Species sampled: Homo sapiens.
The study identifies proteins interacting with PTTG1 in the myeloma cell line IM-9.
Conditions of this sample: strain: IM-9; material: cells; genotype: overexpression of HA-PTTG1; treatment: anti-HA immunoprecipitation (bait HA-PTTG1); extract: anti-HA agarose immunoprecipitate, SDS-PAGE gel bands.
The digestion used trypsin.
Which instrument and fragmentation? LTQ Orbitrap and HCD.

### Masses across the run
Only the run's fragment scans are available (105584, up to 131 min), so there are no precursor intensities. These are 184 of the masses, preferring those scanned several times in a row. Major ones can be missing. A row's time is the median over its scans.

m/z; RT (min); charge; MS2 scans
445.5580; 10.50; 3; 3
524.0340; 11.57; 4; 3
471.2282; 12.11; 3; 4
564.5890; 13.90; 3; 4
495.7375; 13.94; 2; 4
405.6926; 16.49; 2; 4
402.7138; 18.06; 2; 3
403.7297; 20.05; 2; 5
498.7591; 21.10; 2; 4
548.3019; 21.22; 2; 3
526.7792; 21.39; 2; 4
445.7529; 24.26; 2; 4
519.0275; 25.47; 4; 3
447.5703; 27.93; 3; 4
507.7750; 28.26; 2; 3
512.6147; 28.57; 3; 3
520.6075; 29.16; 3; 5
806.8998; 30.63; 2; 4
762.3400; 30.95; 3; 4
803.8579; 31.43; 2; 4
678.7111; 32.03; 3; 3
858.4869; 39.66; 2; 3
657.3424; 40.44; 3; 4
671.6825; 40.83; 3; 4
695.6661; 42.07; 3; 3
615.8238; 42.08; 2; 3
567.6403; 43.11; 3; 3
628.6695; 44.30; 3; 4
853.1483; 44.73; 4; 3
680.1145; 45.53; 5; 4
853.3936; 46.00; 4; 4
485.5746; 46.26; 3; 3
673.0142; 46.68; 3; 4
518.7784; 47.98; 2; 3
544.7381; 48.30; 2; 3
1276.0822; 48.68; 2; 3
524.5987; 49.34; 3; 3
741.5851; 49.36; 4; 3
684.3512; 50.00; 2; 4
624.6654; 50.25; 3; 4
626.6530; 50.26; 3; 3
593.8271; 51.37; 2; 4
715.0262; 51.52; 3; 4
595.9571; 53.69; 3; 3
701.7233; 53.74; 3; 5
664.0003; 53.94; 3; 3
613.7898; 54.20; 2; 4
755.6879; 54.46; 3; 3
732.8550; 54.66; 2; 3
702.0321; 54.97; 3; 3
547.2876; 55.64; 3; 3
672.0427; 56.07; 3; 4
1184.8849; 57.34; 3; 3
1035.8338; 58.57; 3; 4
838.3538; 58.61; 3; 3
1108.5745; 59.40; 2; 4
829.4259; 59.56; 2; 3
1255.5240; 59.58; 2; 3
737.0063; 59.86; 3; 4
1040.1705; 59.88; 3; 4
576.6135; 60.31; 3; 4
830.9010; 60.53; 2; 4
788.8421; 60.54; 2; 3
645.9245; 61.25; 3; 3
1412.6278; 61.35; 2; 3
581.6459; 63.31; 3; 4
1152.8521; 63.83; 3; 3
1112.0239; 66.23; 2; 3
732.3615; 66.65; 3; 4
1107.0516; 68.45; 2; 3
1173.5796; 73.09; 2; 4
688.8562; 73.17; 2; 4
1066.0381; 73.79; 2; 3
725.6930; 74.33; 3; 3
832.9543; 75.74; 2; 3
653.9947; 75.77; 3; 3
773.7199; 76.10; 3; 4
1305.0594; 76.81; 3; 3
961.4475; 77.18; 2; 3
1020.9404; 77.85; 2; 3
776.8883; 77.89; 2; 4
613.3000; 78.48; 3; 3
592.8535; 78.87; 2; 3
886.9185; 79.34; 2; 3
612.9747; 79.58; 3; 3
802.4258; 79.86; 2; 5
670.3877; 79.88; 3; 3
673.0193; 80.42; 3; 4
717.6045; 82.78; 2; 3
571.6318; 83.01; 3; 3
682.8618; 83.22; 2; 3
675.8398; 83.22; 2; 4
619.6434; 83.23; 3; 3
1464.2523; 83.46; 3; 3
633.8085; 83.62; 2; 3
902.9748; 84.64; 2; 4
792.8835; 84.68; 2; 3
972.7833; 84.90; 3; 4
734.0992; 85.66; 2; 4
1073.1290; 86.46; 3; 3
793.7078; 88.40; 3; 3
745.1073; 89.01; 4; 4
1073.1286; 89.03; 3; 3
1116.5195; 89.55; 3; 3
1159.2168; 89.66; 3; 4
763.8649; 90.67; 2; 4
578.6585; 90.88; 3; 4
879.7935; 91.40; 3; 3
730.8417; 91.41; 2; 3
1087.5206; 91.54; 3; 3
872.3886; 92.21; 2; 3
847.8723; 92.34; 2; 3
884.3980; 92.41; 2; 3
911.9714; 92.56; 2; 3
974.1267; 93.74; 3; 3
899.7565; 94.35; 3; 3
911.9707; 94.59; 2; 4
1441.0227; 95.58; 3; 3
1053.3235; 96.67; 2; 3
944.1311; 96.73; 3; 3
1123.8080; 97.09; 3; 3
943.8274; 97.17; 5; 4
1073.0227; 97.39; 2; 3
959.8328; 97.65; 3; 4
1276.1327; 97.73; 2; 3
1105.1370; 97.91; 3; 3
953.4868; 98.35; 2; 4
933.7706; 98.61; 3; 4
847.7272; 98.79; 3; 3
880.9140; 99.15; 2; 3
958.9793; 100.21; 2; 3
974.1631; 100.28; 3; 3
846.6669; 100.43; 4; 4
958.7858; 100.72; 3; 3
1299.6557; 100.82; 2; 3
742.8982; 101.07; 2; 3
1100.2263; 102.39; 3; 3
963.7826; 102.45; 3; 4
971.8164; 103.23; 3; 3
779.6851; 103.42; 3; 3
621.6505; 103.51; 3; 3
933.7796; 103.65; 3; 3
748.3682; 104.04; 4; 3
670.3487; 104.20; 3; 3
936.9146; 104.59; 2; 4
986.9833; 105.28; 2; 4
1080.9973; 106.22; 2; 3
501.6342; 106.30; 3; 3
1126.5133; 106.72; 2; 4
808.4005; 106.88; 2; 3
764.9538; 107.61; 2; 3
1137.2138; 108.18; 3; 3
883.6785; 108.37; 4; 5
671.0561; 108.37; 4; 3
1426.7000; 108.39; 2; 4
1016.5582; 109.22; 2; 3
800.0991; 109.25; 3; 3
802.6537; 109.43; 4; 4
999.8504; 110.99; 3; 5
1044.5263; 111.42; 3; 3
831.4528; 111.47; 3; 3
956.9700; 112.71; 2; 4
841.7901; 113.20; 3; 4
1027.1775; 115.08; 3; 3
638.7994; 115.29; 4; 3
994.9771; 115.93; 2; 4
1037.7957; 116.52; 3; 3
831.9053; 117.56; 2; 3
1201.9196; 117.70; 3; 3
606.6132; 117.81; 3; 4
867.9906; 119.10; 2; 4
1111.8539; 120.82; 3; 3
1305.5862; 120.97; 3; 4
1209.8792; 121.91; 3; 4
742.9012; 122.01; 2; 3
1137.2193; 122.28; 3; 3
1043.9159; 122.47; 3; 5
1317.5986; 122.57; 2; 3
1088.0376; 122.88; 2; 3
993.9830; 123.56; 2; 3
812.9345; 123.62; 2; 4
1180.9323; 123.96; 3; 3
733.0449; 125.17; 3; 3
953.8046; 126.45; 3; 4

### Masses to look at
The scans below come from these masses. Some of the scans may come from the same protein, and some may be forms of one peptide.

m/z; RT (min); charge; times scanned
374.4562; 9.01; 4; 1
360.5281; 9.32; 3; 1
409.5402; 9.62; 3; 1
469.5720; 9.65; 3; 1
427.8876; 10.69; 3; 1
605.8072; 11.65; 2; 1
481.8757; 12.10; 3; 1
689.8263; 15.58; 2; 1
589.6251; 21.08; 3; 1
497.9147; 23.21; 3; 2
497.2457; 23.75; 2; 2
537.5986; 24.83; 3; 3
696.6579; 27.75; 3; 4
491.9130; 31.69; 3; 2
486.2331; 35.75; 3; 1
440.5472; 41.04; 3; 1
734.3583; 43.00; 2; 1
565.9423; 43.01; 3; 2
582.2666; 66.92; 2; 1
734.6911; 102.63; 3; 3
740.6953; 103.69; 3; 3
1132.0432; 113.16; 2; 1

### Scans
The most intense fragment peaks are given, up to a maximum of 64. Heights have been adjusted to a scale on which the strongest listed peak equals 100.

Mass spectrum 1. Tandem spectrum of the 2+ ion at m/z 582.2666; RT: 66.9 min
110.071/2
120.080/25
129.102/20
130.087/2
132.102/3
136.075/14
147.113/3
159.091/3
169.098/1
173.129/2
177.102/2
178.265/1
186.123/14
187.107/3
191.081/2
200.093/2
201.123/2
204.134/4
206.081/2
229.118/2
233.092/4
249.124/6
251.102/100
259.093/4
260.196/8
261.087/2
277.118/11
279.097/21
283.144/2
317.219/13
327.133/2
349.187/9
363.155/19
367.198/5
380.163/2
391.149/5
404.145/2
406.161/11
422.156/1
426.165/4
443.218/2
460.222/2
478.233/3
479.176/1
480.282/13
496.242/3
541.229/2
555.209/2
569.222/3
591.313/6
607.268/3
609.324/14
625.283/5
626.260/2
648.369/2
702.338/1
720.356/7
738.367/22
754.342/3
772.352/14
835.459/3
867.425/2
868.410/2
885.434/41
Matched peaks: 132.102 (y1) | 260.196 (y2) | 317.219 (y3) | 480.282 (y4) | 609.324 (y5) | 738.367 (y6) | 885.434 (y7) | 443.218 (y7^2+) | 279.097 (b2) | 426.165 (b3) | 555.209 (b4) | 591.313 (y5-H2O) | 720.356 (y6-H2O) | 867.425 (y7-H2O) | 868.410 (y7-NH3) | 261.087 (b2-H2O) | 251.102 (a2) | 186.123 (internal GK) | 249.124 (internal FE-CO) | 259.093 (internal EE) | 277.118 (internal FE) | 349.187 (internal YGK) | 404.145 (internal EEY-H2O) | 406.161 (internal FEE) | 422.156 (internal EEY) | 478.233 (internal EYGK) | 479.176 (internal EEYG) | 569.222 (internal YFEE) | 120.080 (immonium F) | 136.075 (immonium Y)
Best hit: DYFEEYGKI, probability 99%
Protein: Heterogeneous nuclear ribonucleoproteins A2/B1 (HNRNPA2B1, P22626)

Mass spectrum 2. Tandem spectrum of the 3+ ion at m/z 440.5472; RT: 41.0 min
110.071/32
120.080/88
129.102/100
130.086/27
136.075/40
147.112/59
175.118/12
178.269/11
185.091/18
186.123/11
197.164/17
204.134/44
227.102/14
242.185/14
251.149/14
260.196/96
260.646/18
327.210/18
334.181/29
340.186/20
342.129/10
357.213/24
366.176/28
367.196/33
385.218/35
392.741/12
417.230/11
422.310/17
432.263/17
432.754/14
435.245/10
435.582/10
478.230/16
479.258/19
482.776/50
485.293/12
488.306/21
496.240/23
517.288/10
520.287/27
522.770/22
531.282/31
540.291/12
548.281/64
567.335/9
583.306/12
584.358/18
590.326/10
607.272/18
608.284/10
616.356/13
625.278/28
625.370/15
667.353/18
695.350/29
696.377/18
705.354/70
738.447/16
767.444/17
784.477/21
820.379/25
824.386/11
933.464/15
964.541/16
Matched peaks: 147.112 (y1) | 204.134 (y2) | 367.196 (y3) | 496.240 (y4) | 625.278 (y5) | 385.218 (b3) | 548.281 (b4) | 695.350 (b5) | 824.386 (b6) | 129.102 (y1-H2O) | 130.086 (y1-NH3) | 186.123 (y2-H2O) | 478.230 (y4-H2O) | 607.272 (y5-H2O) | 520.287 (a4) | 667.353 (a5) | 120.080 (immonium F) | 136.075 (immonium Y)
Best hit: LRDYFEEYGK, probability 99%
Protein: Heterogeneous nuclear ribonucleoproteins A2/B1 (HNRNPA2B1, P22626)

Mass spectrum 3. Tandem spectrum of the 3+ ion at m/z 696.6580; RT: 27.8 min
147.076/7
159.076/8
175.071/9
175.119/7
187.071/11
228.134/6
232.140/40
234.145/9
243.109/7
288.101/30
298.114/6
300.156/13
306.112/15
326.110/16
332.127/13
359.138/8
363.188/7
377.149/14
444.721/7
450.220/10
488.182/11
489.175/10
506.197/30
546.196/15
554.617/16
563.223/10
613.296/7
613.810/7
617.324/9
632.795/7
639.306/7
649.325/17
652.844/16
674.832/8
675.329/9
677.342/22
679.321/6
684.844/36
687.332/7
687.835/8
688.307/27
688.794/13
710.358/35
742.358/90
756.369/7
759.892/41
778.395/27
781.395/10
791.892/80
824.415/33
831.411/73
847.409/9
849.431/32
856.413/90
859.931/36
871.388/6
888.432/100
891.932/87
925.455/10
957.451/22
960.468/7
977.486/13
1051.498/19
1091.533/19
Matched peaks: 175.119 (y1) | 232.140 (y2) | 781.395 (y7) | 613.810 (y11^2+) | 649.325 (y12^2+) | 684.844 (y13^2+) | 742.358 (y14^2+) | 791.892 (y15^2+) | 856.413 (y16^2+) | 891.932 (y17^2+) | 957.451 (y18^2+) | 175.071 (b2) | 306.112 (b3) | 377.149 (b4) | 506.197 (b5) | 617.324 (y12-CH4SO^2+) | 652.844 (y13-CH4SO^2+) | 710.358 (y14-CH4SO^2+) | 759.892 (y15-CH4SO^2+) | 824.415 (y16-CH4SO^2+) | 847.409 (y16-H2O^2+) | 859.931 (y17-CH4SO^2+) | 925.455 (y18-CH4SO^2+) | 288.101 (b3-H2O) | 359.138 (b4-H2O) | 488.182 (b5-H2O) | 147.076 (a2) | 675.329 (parent-CH4SO^3+) | 159.076 (internal DA-CO) | 187.071 (internal DA) | 300.156 (internal AEV) | 332.127 (internal MAE)
Best hit: SSMAEVDAAM(+15.99)AARPHSIDGR, probability 98%
Protein: Heterogeneous nuclear ribonucleoproteins A2/B1 (HNRNPA2B1, P22626)

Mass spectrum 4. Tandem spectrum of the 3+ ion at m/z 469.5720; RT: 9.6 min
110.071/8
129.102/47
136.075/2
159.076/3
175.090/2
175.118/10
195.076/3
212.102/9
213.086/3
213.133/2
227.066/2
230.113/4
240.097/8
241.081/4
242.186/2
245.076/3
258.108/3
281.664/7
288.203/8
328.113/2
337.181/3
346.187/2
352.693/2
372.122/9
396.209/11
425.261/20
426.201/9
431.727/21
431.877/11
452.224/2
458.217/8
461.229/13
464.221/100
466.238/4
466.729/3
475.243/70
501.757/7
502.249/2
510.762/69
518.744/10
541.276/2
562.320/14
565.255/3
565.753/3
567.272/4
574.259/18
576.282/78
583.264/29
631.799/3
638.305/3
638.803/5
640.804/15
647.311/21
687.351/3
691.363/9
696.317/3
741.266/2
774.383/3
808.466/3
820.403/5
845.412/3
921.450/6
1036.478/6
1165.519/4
Matched peaks: 175.118 (y1) | 288.203 (y2) | 425.261 (y3) | 213.133 (y3^2+) | 562.320 (y4) | 281.664 (y4^2+) | 691.363 (y5) | 346.187 (y5^2+) | 820.403 (y6) | 921.450 (y7) | 461.229 (y7^2+) | 1036.478 (y8) | 518.744 (y8^2+) | 1165.519 (y9) | 583.264 (y9^2+) | 647.311 (y10^2+) | 431.877 (y10^3+) | 242.186 (b2) | 337.181 (y5-H2O^2+) | 452.224 (y7-H2O^2+) | 574.259 (y9-H2O^2+) | 638.305 (y10-H2O^2+) | 638.803 (y10-NH3^2+) | 110.071 (immonium H)
Best hit: IKEDTEEHHLR, probability 99%
Protein: Heterogeneous nuclear ribonucleoproteins A2/B1 (HNRNPA2B1, P22626) (or a close relative)

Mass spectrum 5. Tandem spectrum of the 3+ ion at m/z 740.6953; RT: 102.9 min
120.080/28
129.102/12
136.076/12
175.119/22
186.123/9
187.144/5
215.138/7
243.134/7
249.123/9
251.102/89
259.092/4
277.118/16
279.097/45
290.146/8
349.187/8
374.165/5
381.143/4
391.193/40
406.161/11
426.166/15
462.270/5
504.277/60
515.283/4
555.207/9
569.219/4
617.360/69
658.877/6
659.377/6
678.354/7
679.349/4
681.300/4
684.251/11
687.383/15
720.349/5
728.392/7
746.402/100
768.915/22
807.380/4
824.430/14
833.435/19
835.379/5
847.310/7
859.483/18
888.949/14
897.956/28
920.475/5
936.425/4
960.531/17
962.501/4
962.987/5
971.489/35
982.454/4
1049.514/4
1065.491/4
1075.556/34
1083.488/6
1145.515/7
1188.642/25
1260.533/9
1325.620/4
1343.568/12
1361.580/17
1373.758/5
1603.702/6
Relative to scan 1, this peptide measures about 1056.55 Da heavier. The peaks in common include that scan's b2, b3 and b4. Shifted by that mass, divided by the ion's charge: that scan's y1 to 1188.642 (y10 here), y3 to 1373.758 (y12 here), y7^2+ to 971.489 (y16^2+ here).
Matched peaks: 175.119 (y1) | 290.146 (y2) | 391.193 (y3) | 504.277 (y4) | 617.360 (y5) | 746.402 (y6) | 859.483 (y7) | 960.531 (y8) | 1075.556 (y9) | 1188.642 (y10) | 658.877 (y11^2+) | 1373.758 (y12) | 687.383 (y12^2+) | 768.915 (y13^2+) | 833.435 (y14^2+) | 897.956 (y15^2+) | 971.489 (y16^2+) | 279.097 (b2) | 426.166 (b3) | 555.207 (b4) | 684.251 (b5) | 847.310 (b6) | 1145.515 (b9) | 1260.533 (b10) | 1361.580 (b11) | 681.300 (b11^2+) | 1603.702 (b13) | 374.165 (y3-NH3) | 728.392 (y6-H2O) | 824.430 (y14-H2O^2+) | 888.949 (y15-H2O^2+) | 962.987 (y16-NH3^2+) | 1343.568 (b11-H2O) | 251.102 (a2) | 186.123 (internal GK) | 187.144 (internal TI-CO) | 215.138 (internal TI) | 243.134 (internal IE) | 249.123 (internal FE-CO) | 259.092 (internal EE) | 277.118 (internal FE) | 349.187 (internal YGK) | 406.161 (internal FEE) | 462.270 (internal YGKI) | 569.219 (internal YFEE) | 120.080 (immonium F) | 136.076 (immonium Y) | 659.377 (y11^2+ isotope)
Best hit: DYFEEYGKIDTIEIITDR, probability 99%
Protein: Heterogeneous nuclear ribonucleoproteins A2/B1 (HNRNPA2B1, P22626)

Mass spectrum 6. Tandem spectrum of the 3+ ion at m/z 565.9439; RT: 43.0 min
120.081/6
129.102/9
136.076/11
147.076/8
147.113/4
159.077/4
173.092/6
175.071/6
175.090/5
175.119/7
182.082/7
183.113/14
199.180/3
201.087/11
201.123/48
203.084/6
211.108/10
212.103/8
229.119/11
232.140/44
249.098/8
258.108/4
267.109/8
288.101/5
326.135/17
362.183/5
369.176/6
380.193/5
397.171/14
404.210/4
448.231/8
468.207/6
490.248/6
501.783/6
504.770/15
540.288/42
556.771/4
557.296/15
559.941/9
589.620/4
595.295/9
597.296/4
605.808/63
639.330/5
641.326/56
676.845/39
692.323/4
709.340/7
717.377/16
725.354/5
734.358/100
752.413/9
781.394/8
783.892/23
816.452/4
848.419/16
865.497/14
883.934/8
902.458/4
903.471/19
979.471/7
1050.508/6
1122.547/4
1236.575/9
Compared with scan 3, the neutral mass is about 392.14 Da lighter. Shared peaks include scan 3's y1, y2 and y7.
Matched peaks: 175.119 (y1) | 232.140 (y2) | 781.394 (y7) | 504.770 (y9^2+) | 540.288 (y10^2+) | 605.808 (y11^2+) | 641.326 (y12^2+) | 676.845 (y13^2+) | 734.358 (y14^2+) | 783.892 (y15^2+) | 229.119 (b2) | 1236.575 (b12) | 597.296 (y11-NH3^2+) | 725.354 (y14-H2O^2+) | 211.108 (b2-H2O) | 326.135 (b3-H2O) | 397.171 (b4-H2O) | 468.207 (b5-H2O) | 201.123 (a2) | 559.941 (parent-H2O^3+) | 848.419 (parent^2+) | 175.090 (internal AM-CO) | 203.084 (internal AM) | 258.108 (internal DAA)
Best hit: EVDAAMAARPHSIDGR, probability 99%
Protein: Heterogeneous nuclear ribonucleoproteins A2/B1 (HNRNPA2B1, P22626)

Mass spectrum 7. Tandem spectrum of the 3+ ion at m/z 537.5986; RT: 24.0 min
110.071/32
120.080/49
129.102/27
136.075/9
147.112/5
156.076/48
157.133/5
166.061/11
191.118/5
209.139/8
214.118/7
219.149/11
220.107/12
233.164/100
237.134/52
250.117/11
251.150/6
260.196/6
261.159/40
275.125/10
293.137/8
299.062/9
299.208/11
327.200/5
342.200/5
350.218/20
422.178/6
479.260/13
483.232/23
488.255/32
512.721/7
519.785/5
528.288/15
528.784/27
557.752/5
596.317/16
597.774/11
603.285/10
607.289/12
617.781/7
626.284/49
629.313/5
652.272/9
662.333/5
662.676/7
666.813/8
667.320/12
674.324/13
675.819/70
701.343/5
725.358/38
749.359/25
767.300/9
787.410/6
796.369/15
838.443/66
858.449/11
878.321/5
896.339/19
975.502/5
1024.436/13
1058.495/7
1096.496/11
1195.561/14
Matched peaks: 156.076 (y1) | 293.137 (y2) | 422.178 (y3) | 652.272 (y5) | 767.300 (y6) | 896.339 (y7) | 1024.436 (y8) | 512.721 (y8^2+) | 597.774 (y10^2+) | 626.284 (y11^2+) | 675.819 (y12^2+) | 749.359 (y13^2+) | 261.159 (b2) | 275.125 (y2-H2O) | 878.321 (y7-H2O) | 666.813 (y12-H2O^2+) | 233.164 (a2) | 214.118 (internal VGG) | 299.208 (internal GIK) | 327.200 (internal VGGI) | 110.071 (immonium H) | 120.080 (immonium F) | 667.320 (y12-H2O^2+ isotope)
Best hit: IFVGGIKEDTEEHH, probability 50%; else LFVGGIKEDTEEHH, probability 50%
I/L variants: identical fragment masses.
Protein: Heterogeneous nuclear ribonucleoproteins A2/B1 (HNRNPA2B1, P22626) (or a close relative)

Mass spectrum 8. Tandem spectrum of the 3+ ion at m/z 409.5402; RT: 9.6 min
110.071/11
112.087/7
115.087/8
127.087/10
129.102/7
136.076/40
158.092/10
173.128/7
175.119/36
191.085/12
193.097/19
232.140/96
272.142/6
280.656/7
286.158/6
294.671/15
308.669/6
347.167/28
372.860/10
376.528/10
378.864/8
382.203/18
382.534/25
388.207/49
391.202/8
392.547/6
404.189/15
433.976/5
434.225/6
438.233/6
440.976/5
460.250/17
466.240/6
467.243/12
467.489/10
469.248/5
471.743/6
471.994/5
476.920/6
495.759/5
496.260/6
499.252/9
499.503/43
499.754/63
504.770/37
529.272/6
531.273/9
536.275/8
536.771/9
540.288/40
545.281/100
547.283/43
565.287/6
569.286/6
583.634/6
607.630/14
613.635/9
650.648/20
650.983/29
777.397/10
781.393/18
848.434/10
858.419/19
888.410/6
Compared with scan 3, the neutral mass is about 861.35 Da lighter. Recurring here: that scan's y1, y2 and y7.
Matched peaks: 175.119 (y1) | 232.140 (y2) | 347.167 (y3) | 460.250 (y4) | 547.283 (y5) | 781.393 (y7) | 391.202 (y7^2+) | 469.248 (y8^2+) | 504.770 (y9^2+) | 540.288 (y10^2+) | 272.142 (b5^2+) | 158.092 (y1-NH3) | 529.272 (y5-H2O) | 496.260 (y9-NH3^2+) | 191.085 (a2) | 388.207 (parent-CH4SO^3+) | 110.071 (immonium H) | 112.087 (immonium R-NH3)
Best hit: M(+15.99)AARPHSIDGR, probability 99%
Protein: Heterogeneous nuclear ribonucleoproteins A2/B1 (HNRNPA2B1, P22626)

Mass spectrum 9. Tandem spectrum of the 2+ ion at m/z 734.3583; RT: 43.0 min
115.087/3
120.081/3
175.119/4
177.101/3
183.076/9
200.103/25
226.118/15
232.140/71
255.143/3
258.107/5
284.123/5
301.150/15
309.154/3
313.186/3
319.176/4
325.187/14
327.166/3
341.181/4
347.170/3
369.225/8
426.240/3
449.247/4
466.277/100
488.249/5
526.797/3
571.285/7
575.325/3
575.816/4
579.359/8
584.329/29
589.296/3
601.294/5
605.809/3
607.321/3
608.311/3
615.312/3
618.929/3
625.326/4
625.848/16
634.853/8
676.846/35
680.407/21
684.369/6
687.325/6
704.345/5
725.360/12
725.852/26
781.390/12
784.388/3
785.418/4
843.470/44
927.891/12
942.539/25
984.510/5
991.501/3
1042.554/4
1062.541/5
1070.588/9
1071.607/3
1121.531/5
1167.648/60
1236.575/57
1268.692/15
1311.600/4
Against scan 6, this peptide measures about 228.11 Da lighter. The peaks in common include that scan's y1, y2, y7, y11^2+ and y13^2+.
Matched peaks: 175.119 (y1) | 232.140 (y2) | 347.170 (y3) | 781.390 (y7) | 605.809 (y11^2+) | 676.846 (y13^2+) | 258.107 (b3) | 687.325 (b7) | 784.388 (b8) | 1236.575 (b12) | 991.501 (y9-NH3) | 1062.541 (y10-NH3) | 725.360 (parent-H2O^2+) | 725.852 (parent-NH3^2+)
Best hit: DAAMAARPHSIDGR, probability 99%
Protein: Heterogeneous nuclear ribonucleoproteins A2/B1 (HNRNPA2B1, P22626)

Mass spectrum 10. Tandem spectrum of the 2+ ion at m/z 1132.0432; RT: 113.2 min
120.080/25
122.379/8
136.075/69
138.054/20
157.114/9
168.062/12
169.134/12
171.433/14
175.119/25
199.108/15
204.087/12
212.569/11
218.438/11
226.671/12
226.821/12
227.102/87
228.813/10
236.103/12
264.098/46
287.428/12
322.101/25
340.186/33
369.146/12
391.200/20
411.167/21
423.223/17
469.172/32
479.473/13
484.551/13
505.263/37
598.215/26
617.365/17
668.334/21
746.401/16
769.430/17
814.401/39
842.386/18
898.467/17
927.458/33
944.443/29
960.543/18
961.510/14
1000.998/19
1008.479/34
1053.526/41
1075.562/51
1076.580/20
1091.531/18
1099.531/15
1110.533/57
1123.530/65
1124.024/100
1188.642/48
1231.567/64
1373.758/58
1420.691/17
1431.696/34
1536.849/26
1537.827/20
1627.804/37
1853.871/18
Relative to scan 5, the neutral mass is about 43.01 Da heavier. Recurring here: that scan's y1, y3, y5, y6, y8, y9, y10 and y12. Shifted by that mass: scan 5's b2 to 322.101, b3 to 469.172, b4 to 598.215.
Matched peaks: 175.119 (y1) | 391.200 (y3) | 617.365 (y5) | 746.401 (y6) | 960.543 (y8) | 1075.562 (y9) | 1188.642 (y10) | 1373.758 (y12) | 1536.849 (y13) | 322.101 (b2) | 469.172 (b3) | 598.215 (b4) | 1123.530 (parent-NH3^2+) | 120.080 (immonium F) | 136.075 (immonium Y) | 1124.024 (parent-NH3^2+ isotope)
Best hit: (+43.01)-DYFEEYGKIDTIEIITDR, probability 55%
Protein: Heterogeneous nuclear ribonucleoproteins A2/B1 (HNRNPA2B1, P22626), if the peptide is right

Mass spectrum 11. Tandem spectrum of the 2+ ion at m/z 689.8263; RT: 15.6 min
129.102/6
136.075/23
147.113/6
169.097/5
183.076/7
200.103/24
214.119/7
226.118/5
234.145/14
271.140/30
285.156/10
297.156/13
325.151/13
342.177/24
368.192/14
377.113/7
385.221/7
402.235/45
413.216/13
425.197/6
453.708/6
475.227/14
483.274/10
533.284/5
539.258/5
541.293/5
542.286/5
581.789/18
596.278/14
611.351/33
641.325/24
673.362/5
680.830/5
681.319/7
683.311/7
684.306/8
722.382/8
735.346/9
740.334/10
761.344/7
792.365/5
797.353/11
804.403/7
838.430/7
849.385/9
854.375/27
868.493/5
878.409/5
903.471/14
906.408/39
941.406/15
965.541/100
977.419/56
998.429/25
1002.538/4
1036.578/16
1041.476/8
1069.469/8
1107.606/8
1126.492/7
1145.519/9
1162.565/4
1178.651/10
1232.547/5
Matched peaks: 147.113 (y1) | 234.145 (y2) | 402.235 (y4) | 673.362 (y6) | 804.403 (y7) | 903.471 (y8) | 1002.538 (y9) | 1162.565 (y10) | 581.789 (y10^2+) | 377.113 (b3) | 977.419 (b8) | 1232.547 (b11) | 129.102 (y1-H2O) | 681.319 (parent-NH3^2+)
Best hit: TDC(+57.02)VVMRDPASK, probability 99%
Protein: Heterogeneous nuclear ribonucleoproteins A2/B1 (HNRNPA2B1, P22626)

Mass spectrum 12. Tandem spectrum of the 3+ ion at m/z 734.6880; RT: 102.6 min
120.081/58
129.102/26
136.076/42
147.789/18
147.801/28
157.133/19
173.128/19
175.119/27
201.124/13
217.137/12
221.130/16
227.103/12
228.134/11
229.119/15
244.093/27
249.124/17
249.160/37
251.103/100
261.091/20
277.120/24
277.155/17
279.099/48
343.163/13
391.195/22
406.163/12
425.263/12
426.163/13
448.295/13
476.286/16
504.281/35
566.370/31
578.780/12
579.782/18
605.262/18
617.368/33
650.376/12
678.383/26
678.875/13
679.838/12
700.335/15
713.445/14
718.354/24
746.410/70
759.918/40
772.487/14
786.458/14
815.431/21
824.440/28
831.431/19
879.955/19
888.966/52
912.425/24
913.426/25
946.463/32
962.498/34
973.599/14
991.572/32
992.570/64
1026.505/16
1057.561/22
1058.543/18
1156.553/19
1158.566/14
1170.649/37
Compared with scan 5, the neutral mass is about 18.02 Da lighter. Shared peaks include that scan's b2, b3, y1, y3, y4, y5 and y6. Moved by the same mass, divided by the ion's charge: scan 5's y12^2+ to 678.383, y13^2+ to 759.918, y14^2+ to 824.440, y16^2+ to 962.498.
Matched peaks: 175.119 (y1) | 391.195 (y3) | 504.281 (y4) | 617.368 (y5) | 746.410 (y6) | 1057.561 (y9) | 1170.649 (y10) | 678.383 (y12^2+) | 759.918 (y13^2+) | 824.440 (y14^2+) | 888.966 (y15^2+) | 962.498 (y16^2+) | 279.099 (b2) | 426.163 (b3) | 815.431 (y14-H2O^2+) | 879.955 (y15-H2O^2+) | 261.091 (b2-H2O) | 251.103 (a2) | 249.124 (internal FE-CO) | 277.120 (internal FE) | 406.163 (internal FEE) | 120.081 (immonium F) | 136.076 (immonium Y)
Best hit: DYFEEYGKID(-18.01)TIEIITDR, probability 55%; else DYFEEYGKIDT(-18.01)IEIITDR, probability 30%
The doubt is over which residue is modified.
Protein: Heterogeneous nuclear ribonucleoproteins A2/B1 (HNRNPA2B1, P22626)

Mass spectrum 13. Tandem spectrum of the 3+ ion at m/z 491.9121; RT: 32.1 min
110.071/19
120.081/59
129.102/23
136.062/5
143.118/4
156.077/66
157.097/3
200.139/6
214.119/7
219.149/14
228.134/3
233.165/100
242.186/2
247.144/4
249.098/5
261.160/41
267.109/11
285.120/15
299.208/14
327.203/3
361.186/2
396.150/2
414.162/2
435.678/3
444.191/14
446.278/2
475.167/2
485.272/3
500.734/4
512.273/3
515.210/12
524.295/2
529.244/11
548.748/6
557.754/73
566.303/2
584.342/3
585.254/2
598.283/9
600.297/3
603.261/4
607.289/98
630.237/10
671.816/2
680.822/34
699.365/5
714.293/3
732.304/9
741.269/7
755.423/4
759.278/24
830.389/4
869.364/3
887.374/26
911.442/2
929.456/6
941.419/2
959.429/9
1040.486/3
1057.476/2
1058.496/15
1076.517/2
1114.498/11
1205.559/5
Matched peaks: 156.077 (y1) | 285.120 (y2) | 414.162 (y3) | 515.210 (y4) | 630.237 (y5) | 759.278 (y6) | 887.374 (y7) | 444.191 (y7^2+) | 500.734 (y8^2+) | 1057.476 (y9) | 529.244 (y9^2+) | 1114.498 (y10) | 557.754 (y10^2+) | 607.289 (y11^2+) | 680.822 (y12^2+) | 261.160 (b2) | 267.109 (y2-H2O) | 396.150 (y3-H2O) | 741.269 (y6-H2O) | 869.364 (y7-H2O) | 435.678 (y7-NH3^2+) | 548.748 (y10-H2O^2+) | 598.283 (y11-H2O^2+) | 671.816 (y12-H2O^2+) | 233.165 (a2) | 129.102 (internal VG-CO) | 157.097 (internal VG) | 214.119 (internal VGG) | 219.149 (internal FV-CO) | 228.134 (internal GGI) | 242.186 (internal IK) | 247.144 (internal FV) | 299.208 (internal GIK) | 327.203 (internal VGGI) | 361.186 (internal FVGG) | 475.167 (internal EDTE) | 110.071 (immonium H) | 120.081 (immonium F)
Best hit: IFVGGIKEDTEEH, probability 50%; else LFVGGIKEDTEEH, probability 50%
I/L variants: identical fragment masses.
Protein: Heterogeneous nuclear ribonucleoproteins A2/B1 (HNRNPA2B1, P22626) (or a close relative)

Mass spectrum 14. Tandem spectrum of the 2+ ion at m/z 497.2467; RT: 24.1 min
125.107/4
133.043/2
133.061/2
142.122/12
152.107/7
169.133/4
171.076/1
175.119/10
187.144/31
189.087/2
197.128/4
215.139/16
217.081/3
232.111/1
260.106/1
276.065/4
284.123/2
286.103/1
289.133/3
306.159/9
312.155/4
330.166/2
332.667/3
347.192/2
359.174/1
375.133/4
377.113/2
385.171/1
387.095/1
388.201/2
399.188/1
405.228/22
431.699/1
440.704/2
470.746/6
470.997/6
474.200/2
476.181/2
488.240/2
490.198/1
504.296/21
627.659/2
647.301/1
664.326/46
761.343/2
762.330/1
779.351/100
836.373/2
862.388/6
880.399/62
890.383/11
Matched peaks: 175.119 (y1) | 306.159 (y2) | 405.228 (y3) | 504.296 (y4) | 664.326 (y5) | 332.667 (y5^2+) | 779.351 (y6) | 880.399 (y7) | 440.704 (y7^2+) | 215.139 (b2) | 330.166 (b3) | 490.198 (b4) | 289.133 (y2-NH3) | 388.201 (y3-NH3) | 647.301 (y5-NH3) | 761.343 (y6-H2O) | 762.330 (y6-NH3) | 862.388 (y7-H2O) | 431.699 (y7-H2O^2+) | 197.128 (b2-H2O) | 312.155 (b3-H2O) | 187.144 (a2) | 488.240 (parent-H2O^2+) | 189.087 (internal TD-CO) | 217.081 (internal TD) | 232.111 (internal C(+57.02)V-CO) | 260.106 (internal C(+57.02)V) | 276.065 (internal DC(+57.02)) | 359.174 (internal C(+57.02)VV) | 375.133 (internal DC(+57.02)V) | 377.113 (internal TDC(+57.02)) | 474.200 (internal DC(+57.02)VV) | 476.181 (internal TDC(+57.02)V) | 133.043 (immonium C(cam))
Best hit: LTDC(+57.02)VVMR, probability 99%
Protein: Heterogeneous nuclear ribonucleoproteins A2/B1 (HNRNPA2B1, P22626) (or a close relative)

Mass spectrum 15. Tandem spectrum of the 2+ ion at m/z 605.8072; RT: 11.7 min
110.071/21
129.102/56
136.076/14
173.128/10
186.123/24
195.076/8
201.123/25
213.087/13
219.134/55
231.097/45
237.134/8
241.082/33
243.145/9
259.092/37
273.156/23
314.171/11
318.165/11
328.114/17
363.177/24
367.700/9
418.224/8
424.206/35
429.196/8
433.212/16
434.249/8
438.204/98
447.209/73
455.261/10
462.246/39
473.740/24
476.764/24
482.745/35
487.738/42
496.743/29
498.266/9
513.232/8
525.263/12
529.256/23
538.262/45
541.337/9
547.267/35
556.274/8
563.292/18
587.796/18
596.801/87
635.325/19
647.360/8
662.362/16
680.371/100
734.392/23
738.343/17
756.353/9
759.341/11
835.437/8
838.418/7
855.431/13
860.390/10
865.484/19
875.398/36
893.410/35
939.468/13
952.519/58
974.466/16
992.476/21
Matched peaks: 219.134 (y2) | 455.261 (y4) | 680.371 (y7) | 865.484 (y9) | 952.519 (y10) | 476.764 (y10^2+) | 259.092 (b2) | 756.353 (b8) | 893.410 (b9) | 447.209 (b9^2+) | 992.476 (b10) | 496.743 (b10^2+) | 547.267 (b11^2+) | 201.123 (y2-H2O) | 662.362 (y7-H2O) | 241.082 (b2-H2O) | 328.114 (b3-H2O) | 513.232 (b5-H2O) | 738.343 (b8-H2O) | 875.398 (b9-H2O) | 438.204 (b9-H2O^2+) | 974.466 (b10-H2O) | 487.738 (b10-H2O^2+) | 538.262 (b11-H2O^2+) | 231.097 (a2) | 596.801 (parent-H2O^2+) | 186.123 (internal GK) | 237.134 (internal HV) | 273.156 (internal SGK) | 363.177 (internal PGAH) | 462.246 (internal PGAHV) | 563.292 (internal PGAHVT) | 110.071 (immonium H)
Best hit: EESGKPGAHVTV, probability 99%
Protein: Heterogeneous nuclear ribonucleoproteins A2/B1 (HNRNPA2B1, P22626)

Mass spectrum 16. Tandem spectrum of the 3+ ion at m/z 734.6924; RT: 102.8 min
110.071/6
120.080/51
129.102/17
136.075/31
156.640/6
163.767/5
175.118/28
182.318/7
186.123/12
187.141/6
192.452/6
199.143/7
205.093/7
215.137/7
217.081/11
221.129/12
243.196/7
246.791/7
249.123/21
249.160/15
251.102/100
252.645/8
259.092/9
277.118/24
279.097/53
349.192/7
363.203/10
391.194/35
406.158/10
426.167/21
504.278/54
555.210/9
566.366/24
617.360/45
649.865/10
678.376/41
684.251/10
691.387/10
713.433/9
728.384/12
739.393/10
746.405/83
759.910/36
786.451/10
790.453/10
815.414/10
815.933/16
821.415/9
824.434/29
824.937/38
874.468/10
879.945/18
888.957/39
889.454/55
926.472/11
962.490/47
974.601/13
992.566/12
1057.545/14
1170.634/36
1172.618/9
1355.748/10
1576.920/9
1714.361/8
Against scan 5, this peptide measures about 18.01 Da lighter. The peaks in common include that scan's b3, b4, b5, y1, y3, y4, y5 and y6. Moved by the same mass, divided by the ion's charge: scan 5's y9 to 1057.545, y10 to 1170.634, y11^2+ to 649.865, y12 to 1355.748, y12^2+ to 678.376.
Matched peaks: 175.118 (y1) | 391.194 (y3) | 504.278 (y4) | 252.645 (y4^2+) | 617.360 (y5) | 746.405 (y6) | 1057.545 (y9) | 1170.634 (y10) | 649.865 (y11^2+) | 1355.748 (y12) | 678.376 (y12^2+) | 759.910 (y13^2+) | 824.434 (y14^2+) | 888.957 (y15^2+) | 962.490 (y16^2+) | 279.097 (b2) | 426.167 (b3) | 555.210 (b4) | 684.251 (b5) | 728.384 (y6-H2O) | 815.414 (y14-H2O^2+) | 815.933 (y14-NH3^2+) | 879.945 (y15-H2O^2+) | 251.102 (a2) | 186.123 (internal GK) | 215.137 (internal TI) | 217.081 (internal TD) | 249.123 (internal FE-CO) | 259.092 (internal EE) | 277.118 (internal FE) | 406.158 (internal FEE) | 120.080 (immonium F) | 136.075 (immonium Y) | 824.937 (y14^2+ isotope) | 889.454 (y15^2+ isotope)
Best hit: DYFEEYGKID(-18.01)TIEIITDR, probability 55%; else DYFEEYGKIDT(-18.01)IEIITDR, probability 30%
The doubt is over which residue is modified.
Protein: Heterogeneous nuclear ribonucleoproteins A2/B1 (HNRNPA2B1, P22626)

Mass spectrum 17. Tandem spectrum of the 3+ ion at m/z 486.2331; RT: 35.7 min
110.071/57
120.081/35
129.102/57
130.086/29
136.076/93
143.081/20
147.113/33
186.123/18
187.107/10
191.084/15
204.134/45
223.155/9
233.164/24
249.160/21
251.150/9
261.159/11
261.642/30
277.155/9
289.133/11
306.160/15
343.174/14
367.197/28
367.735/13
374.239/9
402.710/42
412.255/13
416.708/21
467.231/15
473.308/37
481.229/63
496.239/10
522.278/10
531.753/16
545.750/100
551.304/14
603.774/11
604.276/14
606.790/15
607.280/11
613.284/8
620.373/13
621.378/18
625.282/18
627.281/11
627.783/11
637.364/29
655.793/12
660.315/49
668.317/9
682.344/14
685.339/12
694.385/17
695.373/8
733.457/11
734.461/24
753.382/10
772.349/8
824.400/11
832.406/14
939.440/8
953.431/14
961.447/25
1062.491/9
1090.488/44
Compared with scan 2, the neutral mass is about 137.06 Da heavier. Recurring here: that scan's y1, y2, y3, y4 and y5. Moved by the same mass: that scan's b3 to 522.278 (b4 here), b4 to 685.339 (b5 here), b5 to 832.406 (b6 here), b6 to 961.447 (b7 here).
Matched peaks: 147.113 (y1) | 204.134 (y2) | 367.197 (y3) | 496.239 (y4) | 625.282 (y5) | 772.349 (y6) | 603.774 (y9^2+) | 660.315 (y10^2+) | 251.150 (b2) | 522.278 (b4) | 261.642 (b4^2+) | 685.339 (b5) | 343.174 (b5^2+) | 832.406 (b6) | 416.708 (b6^2+) | 961.447 (b7) | 481.229 (b7^2+) | 1090.488 (b8) | 545.750 (b8^2+) | 627.281 (b9^2+) | 655.793 (b10^2+) | 129.102 (y1-H2O) | 130.086 (y1-NH3) | 186.123 (y2-H2O) | 187.107 (y2-NH3) | 668.317 (b5-NH3) | 223.155 (a2) | 1062.491 (a8) | 110.071 (immonium H) | 120.081 (immonium F) | 136.076 (immonium Y) | 604.276 (y9^2+ isotope) | 627.783 (b9^2+ isotope)
Best hit: HLRDYFEEYGK, probability 99%
Protein: Heterogeneous nuclear ribonucleoproteins A2/B1 (HNRNPA2B1, P22626)

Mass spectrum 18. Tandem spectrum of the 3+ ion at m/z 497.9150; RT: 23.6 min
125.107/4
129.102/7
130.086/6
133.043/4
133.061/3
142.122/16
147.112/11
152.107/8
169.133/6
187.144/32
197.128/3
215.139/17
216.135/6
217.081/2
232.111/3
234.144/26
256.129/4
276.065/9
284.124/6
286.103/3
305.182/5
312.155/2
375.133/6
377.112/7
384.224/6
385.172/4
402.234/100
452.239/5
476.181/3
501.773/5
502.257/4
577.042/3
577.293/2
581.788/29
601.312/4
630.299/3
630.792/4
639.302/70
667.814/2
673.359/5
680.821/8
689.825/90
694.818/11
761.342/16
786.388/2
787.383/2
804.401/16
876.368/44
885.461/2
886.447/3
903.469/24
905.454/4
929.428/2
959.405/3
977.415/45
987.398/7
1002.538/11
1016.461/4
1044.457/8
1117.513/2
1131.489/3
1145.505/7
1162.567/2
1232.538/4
Relative to scan 11, the neutral mass is about 113.09 Da heavier. Recurring here: scan 11's y2, y4, y6, y7, y8, y9, y10 and y10^2+.
Matched peaks: 147.112 (y1) | 234.144 (y2) | 305.182 (y3) | 402.234 (y4) | 673.359 (y6) | 804.401 (y7) | 903.469 (y8) | 452.239 (y8^2+) | 1002.538 (y9) | 501.773 (y9^2+) | 1162.567 (y10) | 581.788 (y10^2+) | 639.302 (y11^2+) | 689.825 (y12^2+) | 215.139 (b2) | 129.102 (y1-H2O) | 130.086 (y1-NH3) | 216.135 (y2-H2O) | 384.224 (y4-H2O) | 786.388 (y7-H2O) | 885.461 (y8-H2O) | 886.447 (y8-NH3) | 630.299 (y11-H2O^2+) | 630.792 (y11-NH3^2+) | 680.821 (y12-H2O^2+) | 197.128 (b2-H2O) | 312.155 (b3-H2O) | 187.144 (a2) | 217.081 (internal TD) | 256.129 (internal PAS) | 276.065 (internal DC(+57.02)) | 284.124 (internal DPA) | 375.133 (internal DC(+57.02)V) | 377.112 (internal TDC(+57.02)) | 476.181 (internal TDC(+57.02)V) | 133.043 (immonium C(cam))
Best hit: LTDC(+57.02)VVMRDPASK, probability 99%
Protein: Heterogeneous nuclear ribonucleoproteins A2/B1 (HNRNPA2B1, P22626)

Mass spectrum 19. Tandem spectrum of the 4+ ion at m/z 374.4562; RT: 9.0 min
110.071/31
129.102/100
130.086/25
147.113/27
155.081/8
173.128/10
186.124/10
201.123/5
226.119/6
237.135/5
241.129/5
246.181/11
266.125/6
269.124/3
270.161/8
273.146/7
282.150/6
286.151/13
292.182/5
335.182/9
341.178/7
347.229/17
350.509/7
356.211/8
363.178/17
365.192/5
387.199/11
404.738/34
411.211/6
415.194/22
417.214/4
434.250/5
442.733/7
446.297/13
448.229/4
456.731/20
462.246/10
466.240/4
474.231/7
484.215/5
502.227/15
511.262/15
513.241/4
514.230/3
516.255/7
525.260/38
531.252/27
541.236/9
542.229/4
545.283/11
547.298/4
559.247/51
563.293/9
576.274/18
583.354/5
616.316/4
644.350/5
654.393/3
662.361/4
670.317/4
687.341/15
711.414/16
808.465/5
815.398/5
Matched peaks: 147.113 (y1) | 246.181 (y2) | 347.229 (y3) | 446.297 (y4) | 583.354 (y5) | 292.182 (y5^2+) | 654.393 (y6) | 711.414 (y7) | 356.211 (y7^2+) | 808.465 (y8) | 404.738 (y8^2+) | 270.161 (y8^3+) | 286.151 (b2) | 415.194 (b3) | 502.227 (b4) | 559.247 (b5) | 687.341 (b6) | 456.731 (b9^2+) | 525.260 (b10^2+) | 350.509 (b10^3+) | 417.214 (b12^3+) | 129.102 (y1-H2O) | 130.086 (y1-NH3) | 269.124 (b2-NH3) | 484.215 (b4-H2O) | 541.236 (b5-H2O) | 670.317 (b6-NH3) | 516.255 (b10-H2O^2+) | 616.316 (b12-H2O^2+) | 387.199 (a3) | 474.231 (a4) | 531.252 (a5) | 155.081 (internal PG) | 173.128 (internal VT-CO) | 186.124 (internal GK) | 201.123 (internal VT) | 226.119 (internal PGA) | 237.135 (internal HV) | 266.125 (internal GAH) | 363.178 (internal PGAH) | 365.192 (internal GAHV) | 462.246 (internal PGAHV) | 563.293 (internal PGAHVT) | 110.071 (immonium H)
Best hit: REESGKPGAHVTVK, probability 99%
Protein: Heterogeneous nuclear ribonucleoproteins A2/B1 (HNRNPA2B1, P22626)

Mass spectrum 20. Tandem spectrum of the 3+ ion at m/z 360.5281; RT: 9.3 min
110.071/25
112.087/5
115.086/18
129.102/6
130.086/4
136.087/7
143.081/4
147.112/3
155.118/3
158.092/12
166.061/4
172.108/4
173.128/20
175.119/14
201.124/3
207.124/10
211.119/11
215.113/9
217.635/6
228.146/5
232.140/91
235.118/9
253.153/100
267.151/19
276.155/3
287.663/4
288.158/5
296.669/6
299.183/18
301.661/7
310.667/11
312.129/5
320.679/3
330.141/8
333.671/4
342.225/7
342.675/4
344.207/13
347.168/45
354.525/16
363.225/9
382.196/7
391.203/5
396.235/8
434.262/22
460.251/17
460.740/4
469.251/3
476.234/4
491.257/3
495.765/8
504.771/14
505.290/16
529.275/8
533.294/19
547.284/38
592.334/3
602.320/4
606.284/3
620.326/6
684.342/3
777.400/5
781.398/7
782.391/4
Relative to scan 9, the neutral mass is about 388.14 Da lighter. The peaks in common include that scan's y1, y2, y3 and y7. Moved by the same mass: scan 9's b7 to 299.183 (b3 here).
Matched peaks: 175.119 (y1) | 232.140 (y2) | 347.168 (y3) | 460.251 (y4) | 547.284 (y5) | 684.342 (y6) | 342.675 (y6^2+) | 781.398 (y7) | 391.203 (y7^2+) | 469.251 (y8^2+) | 504.771 (y9^2+) | 143.081 (b2) | 299.183 (b3) | 396.235 (b4) | 533.294 (b5) | 267.151 (b5^2+) | 620.326 (b6) | 310.667 (b6^2+) | 158.092 (y1-NH3) | 215.113 (y2-NH3) | 330.141 (y3-NH3) | 529.275 (y5-H2O) | 333.671 (y6-H2O^2+) | 382.196 (y7-H2O^2+) | 460.740 (y8-NH3^2+) | 495.765 (y9-H2O^2+) | 602.320 (b6-H2O) | 301.661 (b6-H2O^2+) | 115.086 (a2) | 592.334 (a6) | 354.525 (parent-H2O^3+) | 173.128 (internal SI-CO) | 201.124 (internal SI) | 207.124 (internal PH-CO) | 228.146 (internal AR) | 235.118 (internal PH) | 110.071 (immonium H) | 112.087 (immonium R-NH3)
Best hit: AARPHSIDGR, probability 99%
Protein: Heterogeneous nuclear ribonucleoproteins A2/B1 (HNRNPA2B1, P22626)

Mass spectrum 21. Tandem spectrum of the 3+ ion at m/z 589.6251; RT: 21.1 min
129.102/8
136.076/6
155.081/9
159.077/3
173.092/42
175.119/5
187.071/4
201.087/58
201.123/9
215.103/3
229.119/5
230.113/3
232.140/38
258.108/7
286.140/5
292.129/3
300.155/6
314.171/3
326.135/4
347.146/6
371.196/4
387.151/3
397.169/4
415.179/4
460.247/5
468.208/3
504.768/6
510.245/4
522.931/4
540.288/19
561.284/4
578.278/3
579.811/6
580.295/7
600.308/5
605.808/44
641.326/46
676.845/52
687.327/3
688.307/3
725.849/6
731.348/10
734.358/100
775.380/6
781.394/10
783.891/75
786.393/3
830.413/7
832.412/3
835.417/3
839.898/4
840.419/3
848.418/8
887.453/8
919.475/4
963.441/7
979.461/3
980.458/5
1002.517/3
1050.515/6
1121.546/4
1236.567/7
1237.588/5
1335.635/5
Compared with scan 6, this peptide measures about 71.04 Da heavier. Shared peaks include that scan's y7, y9^2+, y10^2+, y11^2+, y12^2+, y13^2+, y14^2+ and y15^2+. Shifted by that mass: that scan's b2 to 300.155 (b3 here).
Matched peaks: 175.119 (y1) | 232.140 (y2) | 460.247 (y4) | 781.394 (y7) | 504.768 (y9^2+) | 540.288 (y10^2+) | 605.808 (y11^2+) | 641.326 (y12^2+) | 676.845 (y13^2+) | 734.358 (y14^2+) | 783.891 (y15^2+) | 522.931 (y15^3+) | 848.418 (y16^2+) | 201.087 (b2) | 300.155 (b3) | 415.179 (b4) | 919.475 (y8-H2O) | 725.849 (y14-NH3^2+) | 775.380 (y15-NH3^2+) | 839.898 (y16-NH3^2+) | 397.169 (b4-H2O) | 468.208 (b5-H2O) | 173.092 (a2) | 159.077 (internal DA-CO) | 187.071 (internal DA) | 201.123 (internal SI) | 215.103 (internal VD) | 229.119 (internal EV) | 258.108 (internal DAA) | 286.140 (internal VDA)
Best hit: AEVDAAMAARPHSIDGR, probability 99%
Protein: Heterogeneous nuclear ribonucleoproteins A2/B1 (HNRNPA2B1, P22626)

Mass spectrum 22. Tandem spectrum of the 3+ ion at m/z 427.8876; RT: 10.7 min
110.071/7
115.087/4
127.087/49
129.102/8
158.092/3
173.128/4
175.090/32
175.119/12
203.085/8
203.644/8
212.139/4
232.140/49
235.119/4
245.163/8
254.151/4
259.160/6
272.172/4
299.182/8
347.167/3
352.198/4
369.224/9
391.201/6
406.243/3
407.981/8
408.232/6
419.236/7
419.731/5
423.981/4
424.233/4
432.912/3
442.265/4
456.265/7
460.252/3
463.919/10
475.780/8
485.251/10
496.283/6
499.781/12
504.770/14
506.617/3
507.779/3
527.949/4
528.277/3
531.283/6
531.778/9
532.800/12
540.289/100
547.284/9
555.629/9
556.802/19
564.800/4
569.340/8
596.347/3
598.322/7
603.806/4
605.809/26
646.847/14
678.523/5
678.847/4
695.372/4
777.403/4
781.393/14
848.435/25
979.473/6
Against scan 9, the neutral mass is about 186.06 Da lighter. Shared peaks include scan 9's y1, y2, y3, y7 and y11^2+.
Matched peaks: 175.119 (y1) | 232.140 (y2) | 347.167 (y3) | 460.252 (y4) | 547.284 (y5) | 781.393 (y7) | 391.201 (y7^2+) | 504.770 (y9^2+) | 540.289 (y10^2+) | 605.809 (y11^2+) | 203.085 (b2) | 158.092 (y1-NH3) | 531.283 (y10-H2O^2+) | 531.778 (y10-NH3^2+) | 175.090 (a2) | 235.119 (internal PH) | 299.182 (internal AAR) | 110.071 (immonium H)
Best hit: AMAARPHSIDGR, probability 99%
Protein: Heterogeneous nuclear ribonucleoproteins A2/B1 (HNRNPA2B1, P22626)

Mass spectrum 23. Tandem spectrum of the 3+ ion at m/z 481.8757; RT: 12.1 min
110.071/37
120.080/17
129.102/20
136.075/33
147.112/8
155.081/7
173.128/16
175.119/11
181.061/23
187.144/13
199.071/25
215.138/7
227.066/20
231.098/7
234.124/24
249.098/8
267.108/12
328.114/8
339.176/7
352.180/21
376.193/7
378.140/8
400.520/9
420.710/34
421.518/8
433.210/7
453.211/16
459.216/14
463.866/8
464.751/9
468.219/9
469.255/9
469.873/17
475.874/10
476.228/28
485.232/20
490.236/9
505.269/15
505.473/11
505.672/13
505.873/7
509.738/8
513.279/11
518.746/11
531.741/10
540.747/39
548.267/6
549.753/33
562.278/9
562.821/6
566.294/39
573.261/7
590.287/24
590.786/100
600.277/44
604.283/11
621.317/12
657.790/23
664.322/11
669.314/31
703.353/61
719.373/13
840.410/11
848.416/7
Matched peaks: 453.211 (y3) | 566.294 (y4) | 703.353 (y5) | 352.180 (y5^2+) | 840.410 (y6) | 420.710 (y6^2+) | 485.232 (y7^2+) | 549.753 (y8^2+) | 600.277 (y9^2+) | 400.520 (y9^3+) | 657.790 (y10^2+) | 476.228 (y7-H2O^2+) | 540.747 (y8-H2O^2+) | 227.066 (b2-H2O) | 328.114 (b3-H2O) | 475.874 (parent-H2O^3+) | 231.098 (internal TE) | 249.098 (internal EH-H2O) | 267.108 (internal EH) | 110.071 (immonium H) | 136.075 (immonium Y)
Best hit: EDTEEHHLRDY, probability 99%
Protein: Heterogeneous nuclear ribonucleoproteins A2/B1 (HNRNPA2B1, P22626) (or a close relative)

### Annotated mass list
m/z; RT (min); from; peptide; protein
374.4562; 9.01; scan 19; REESGKPGAHVTVK; HNRNPA2B1
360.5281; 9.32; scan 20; AARPHSIDGR; HNRNPA2B1
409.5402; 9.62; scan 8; M(+15.99)AARPHSIDGR; HNRNPA2B1
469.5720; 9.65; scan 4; IKEDTEEHHLR; HNRNPA2B1 (or a close relative)
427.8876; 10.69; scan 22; AMAARPHSIDGR; HNRNPA2B1
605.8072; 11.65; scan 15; EESGKPGAHVTV; HNRNPA2B1
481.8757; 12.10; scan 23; EDTEEHHLRDY; HNRNPA2B1 (or a close relative)
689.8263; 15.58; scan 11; TDC(+57.02)VVMRDPASK; HNRNPA2B1
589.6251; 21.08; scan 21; AEVDAAMAARPHSIDGR; HNRNPA2B1
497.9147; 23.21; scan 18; LTDC(+57.02)VVMRDPASK; HNRNPA2B1
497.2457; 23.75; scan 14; LTDC(+57.02)VVMR; HNRNPA2B1 (or a close relative)
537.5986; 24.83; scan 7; IFVGGIKEDTEEHH (I or L uncertain); HNRNPA2B1 (or a close relative)
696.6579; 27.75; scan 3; SSMAEVDAAM(+15.99)AARPHSIDGR; HNRNPA2B1
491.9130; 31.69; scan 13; IFVGGIKEDTEEH (I or L uncertain); HNRNPA2B1 (or a close relative)
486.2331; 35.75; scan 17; HLRDYFEEYGK; HNRNPA2B1
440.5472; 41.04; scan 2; LRDYFEEYGK; HNRNPA2B1
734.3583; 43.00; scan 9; DAAMAARPHSIDGR; HNRNPA2B1
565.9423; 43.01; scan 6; EVDAAMAARPHSIDGR; HNRNPA2B1
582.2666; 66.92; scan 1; DYFEEYGKI; HNRNPA2B1
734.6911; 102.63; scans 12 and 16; DYFEEYGKID(-18.01)TIEIITDR (site uncertain); HNRNPA2B1
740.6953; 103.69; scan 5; DYFEEYGKIDTIEIITDR; HNRNPA2B1
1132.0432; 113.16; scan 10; (+43.01)-DYFEEYGKIDTIEIITDR (uncertain); HNRNPA2B1, if the peptide is right

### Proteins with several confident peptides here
- Scans 1, 2, 3, 4, 5, 6, 7, 8, 9, 11, 12, 13, 14, 15, 16, 17, 18, 19, 20, 21, 22 and 23: 20 peptides of Heterogeneous nuclear ribonucleoproteins A2/B1 (HNRNPA2B1, P22626). These scans cover residues 47-59, 70-89, 99-112 and 114-147 of its 353 residues. 5 of the peptides could also come from a close relative. Scan 10 may belong here too.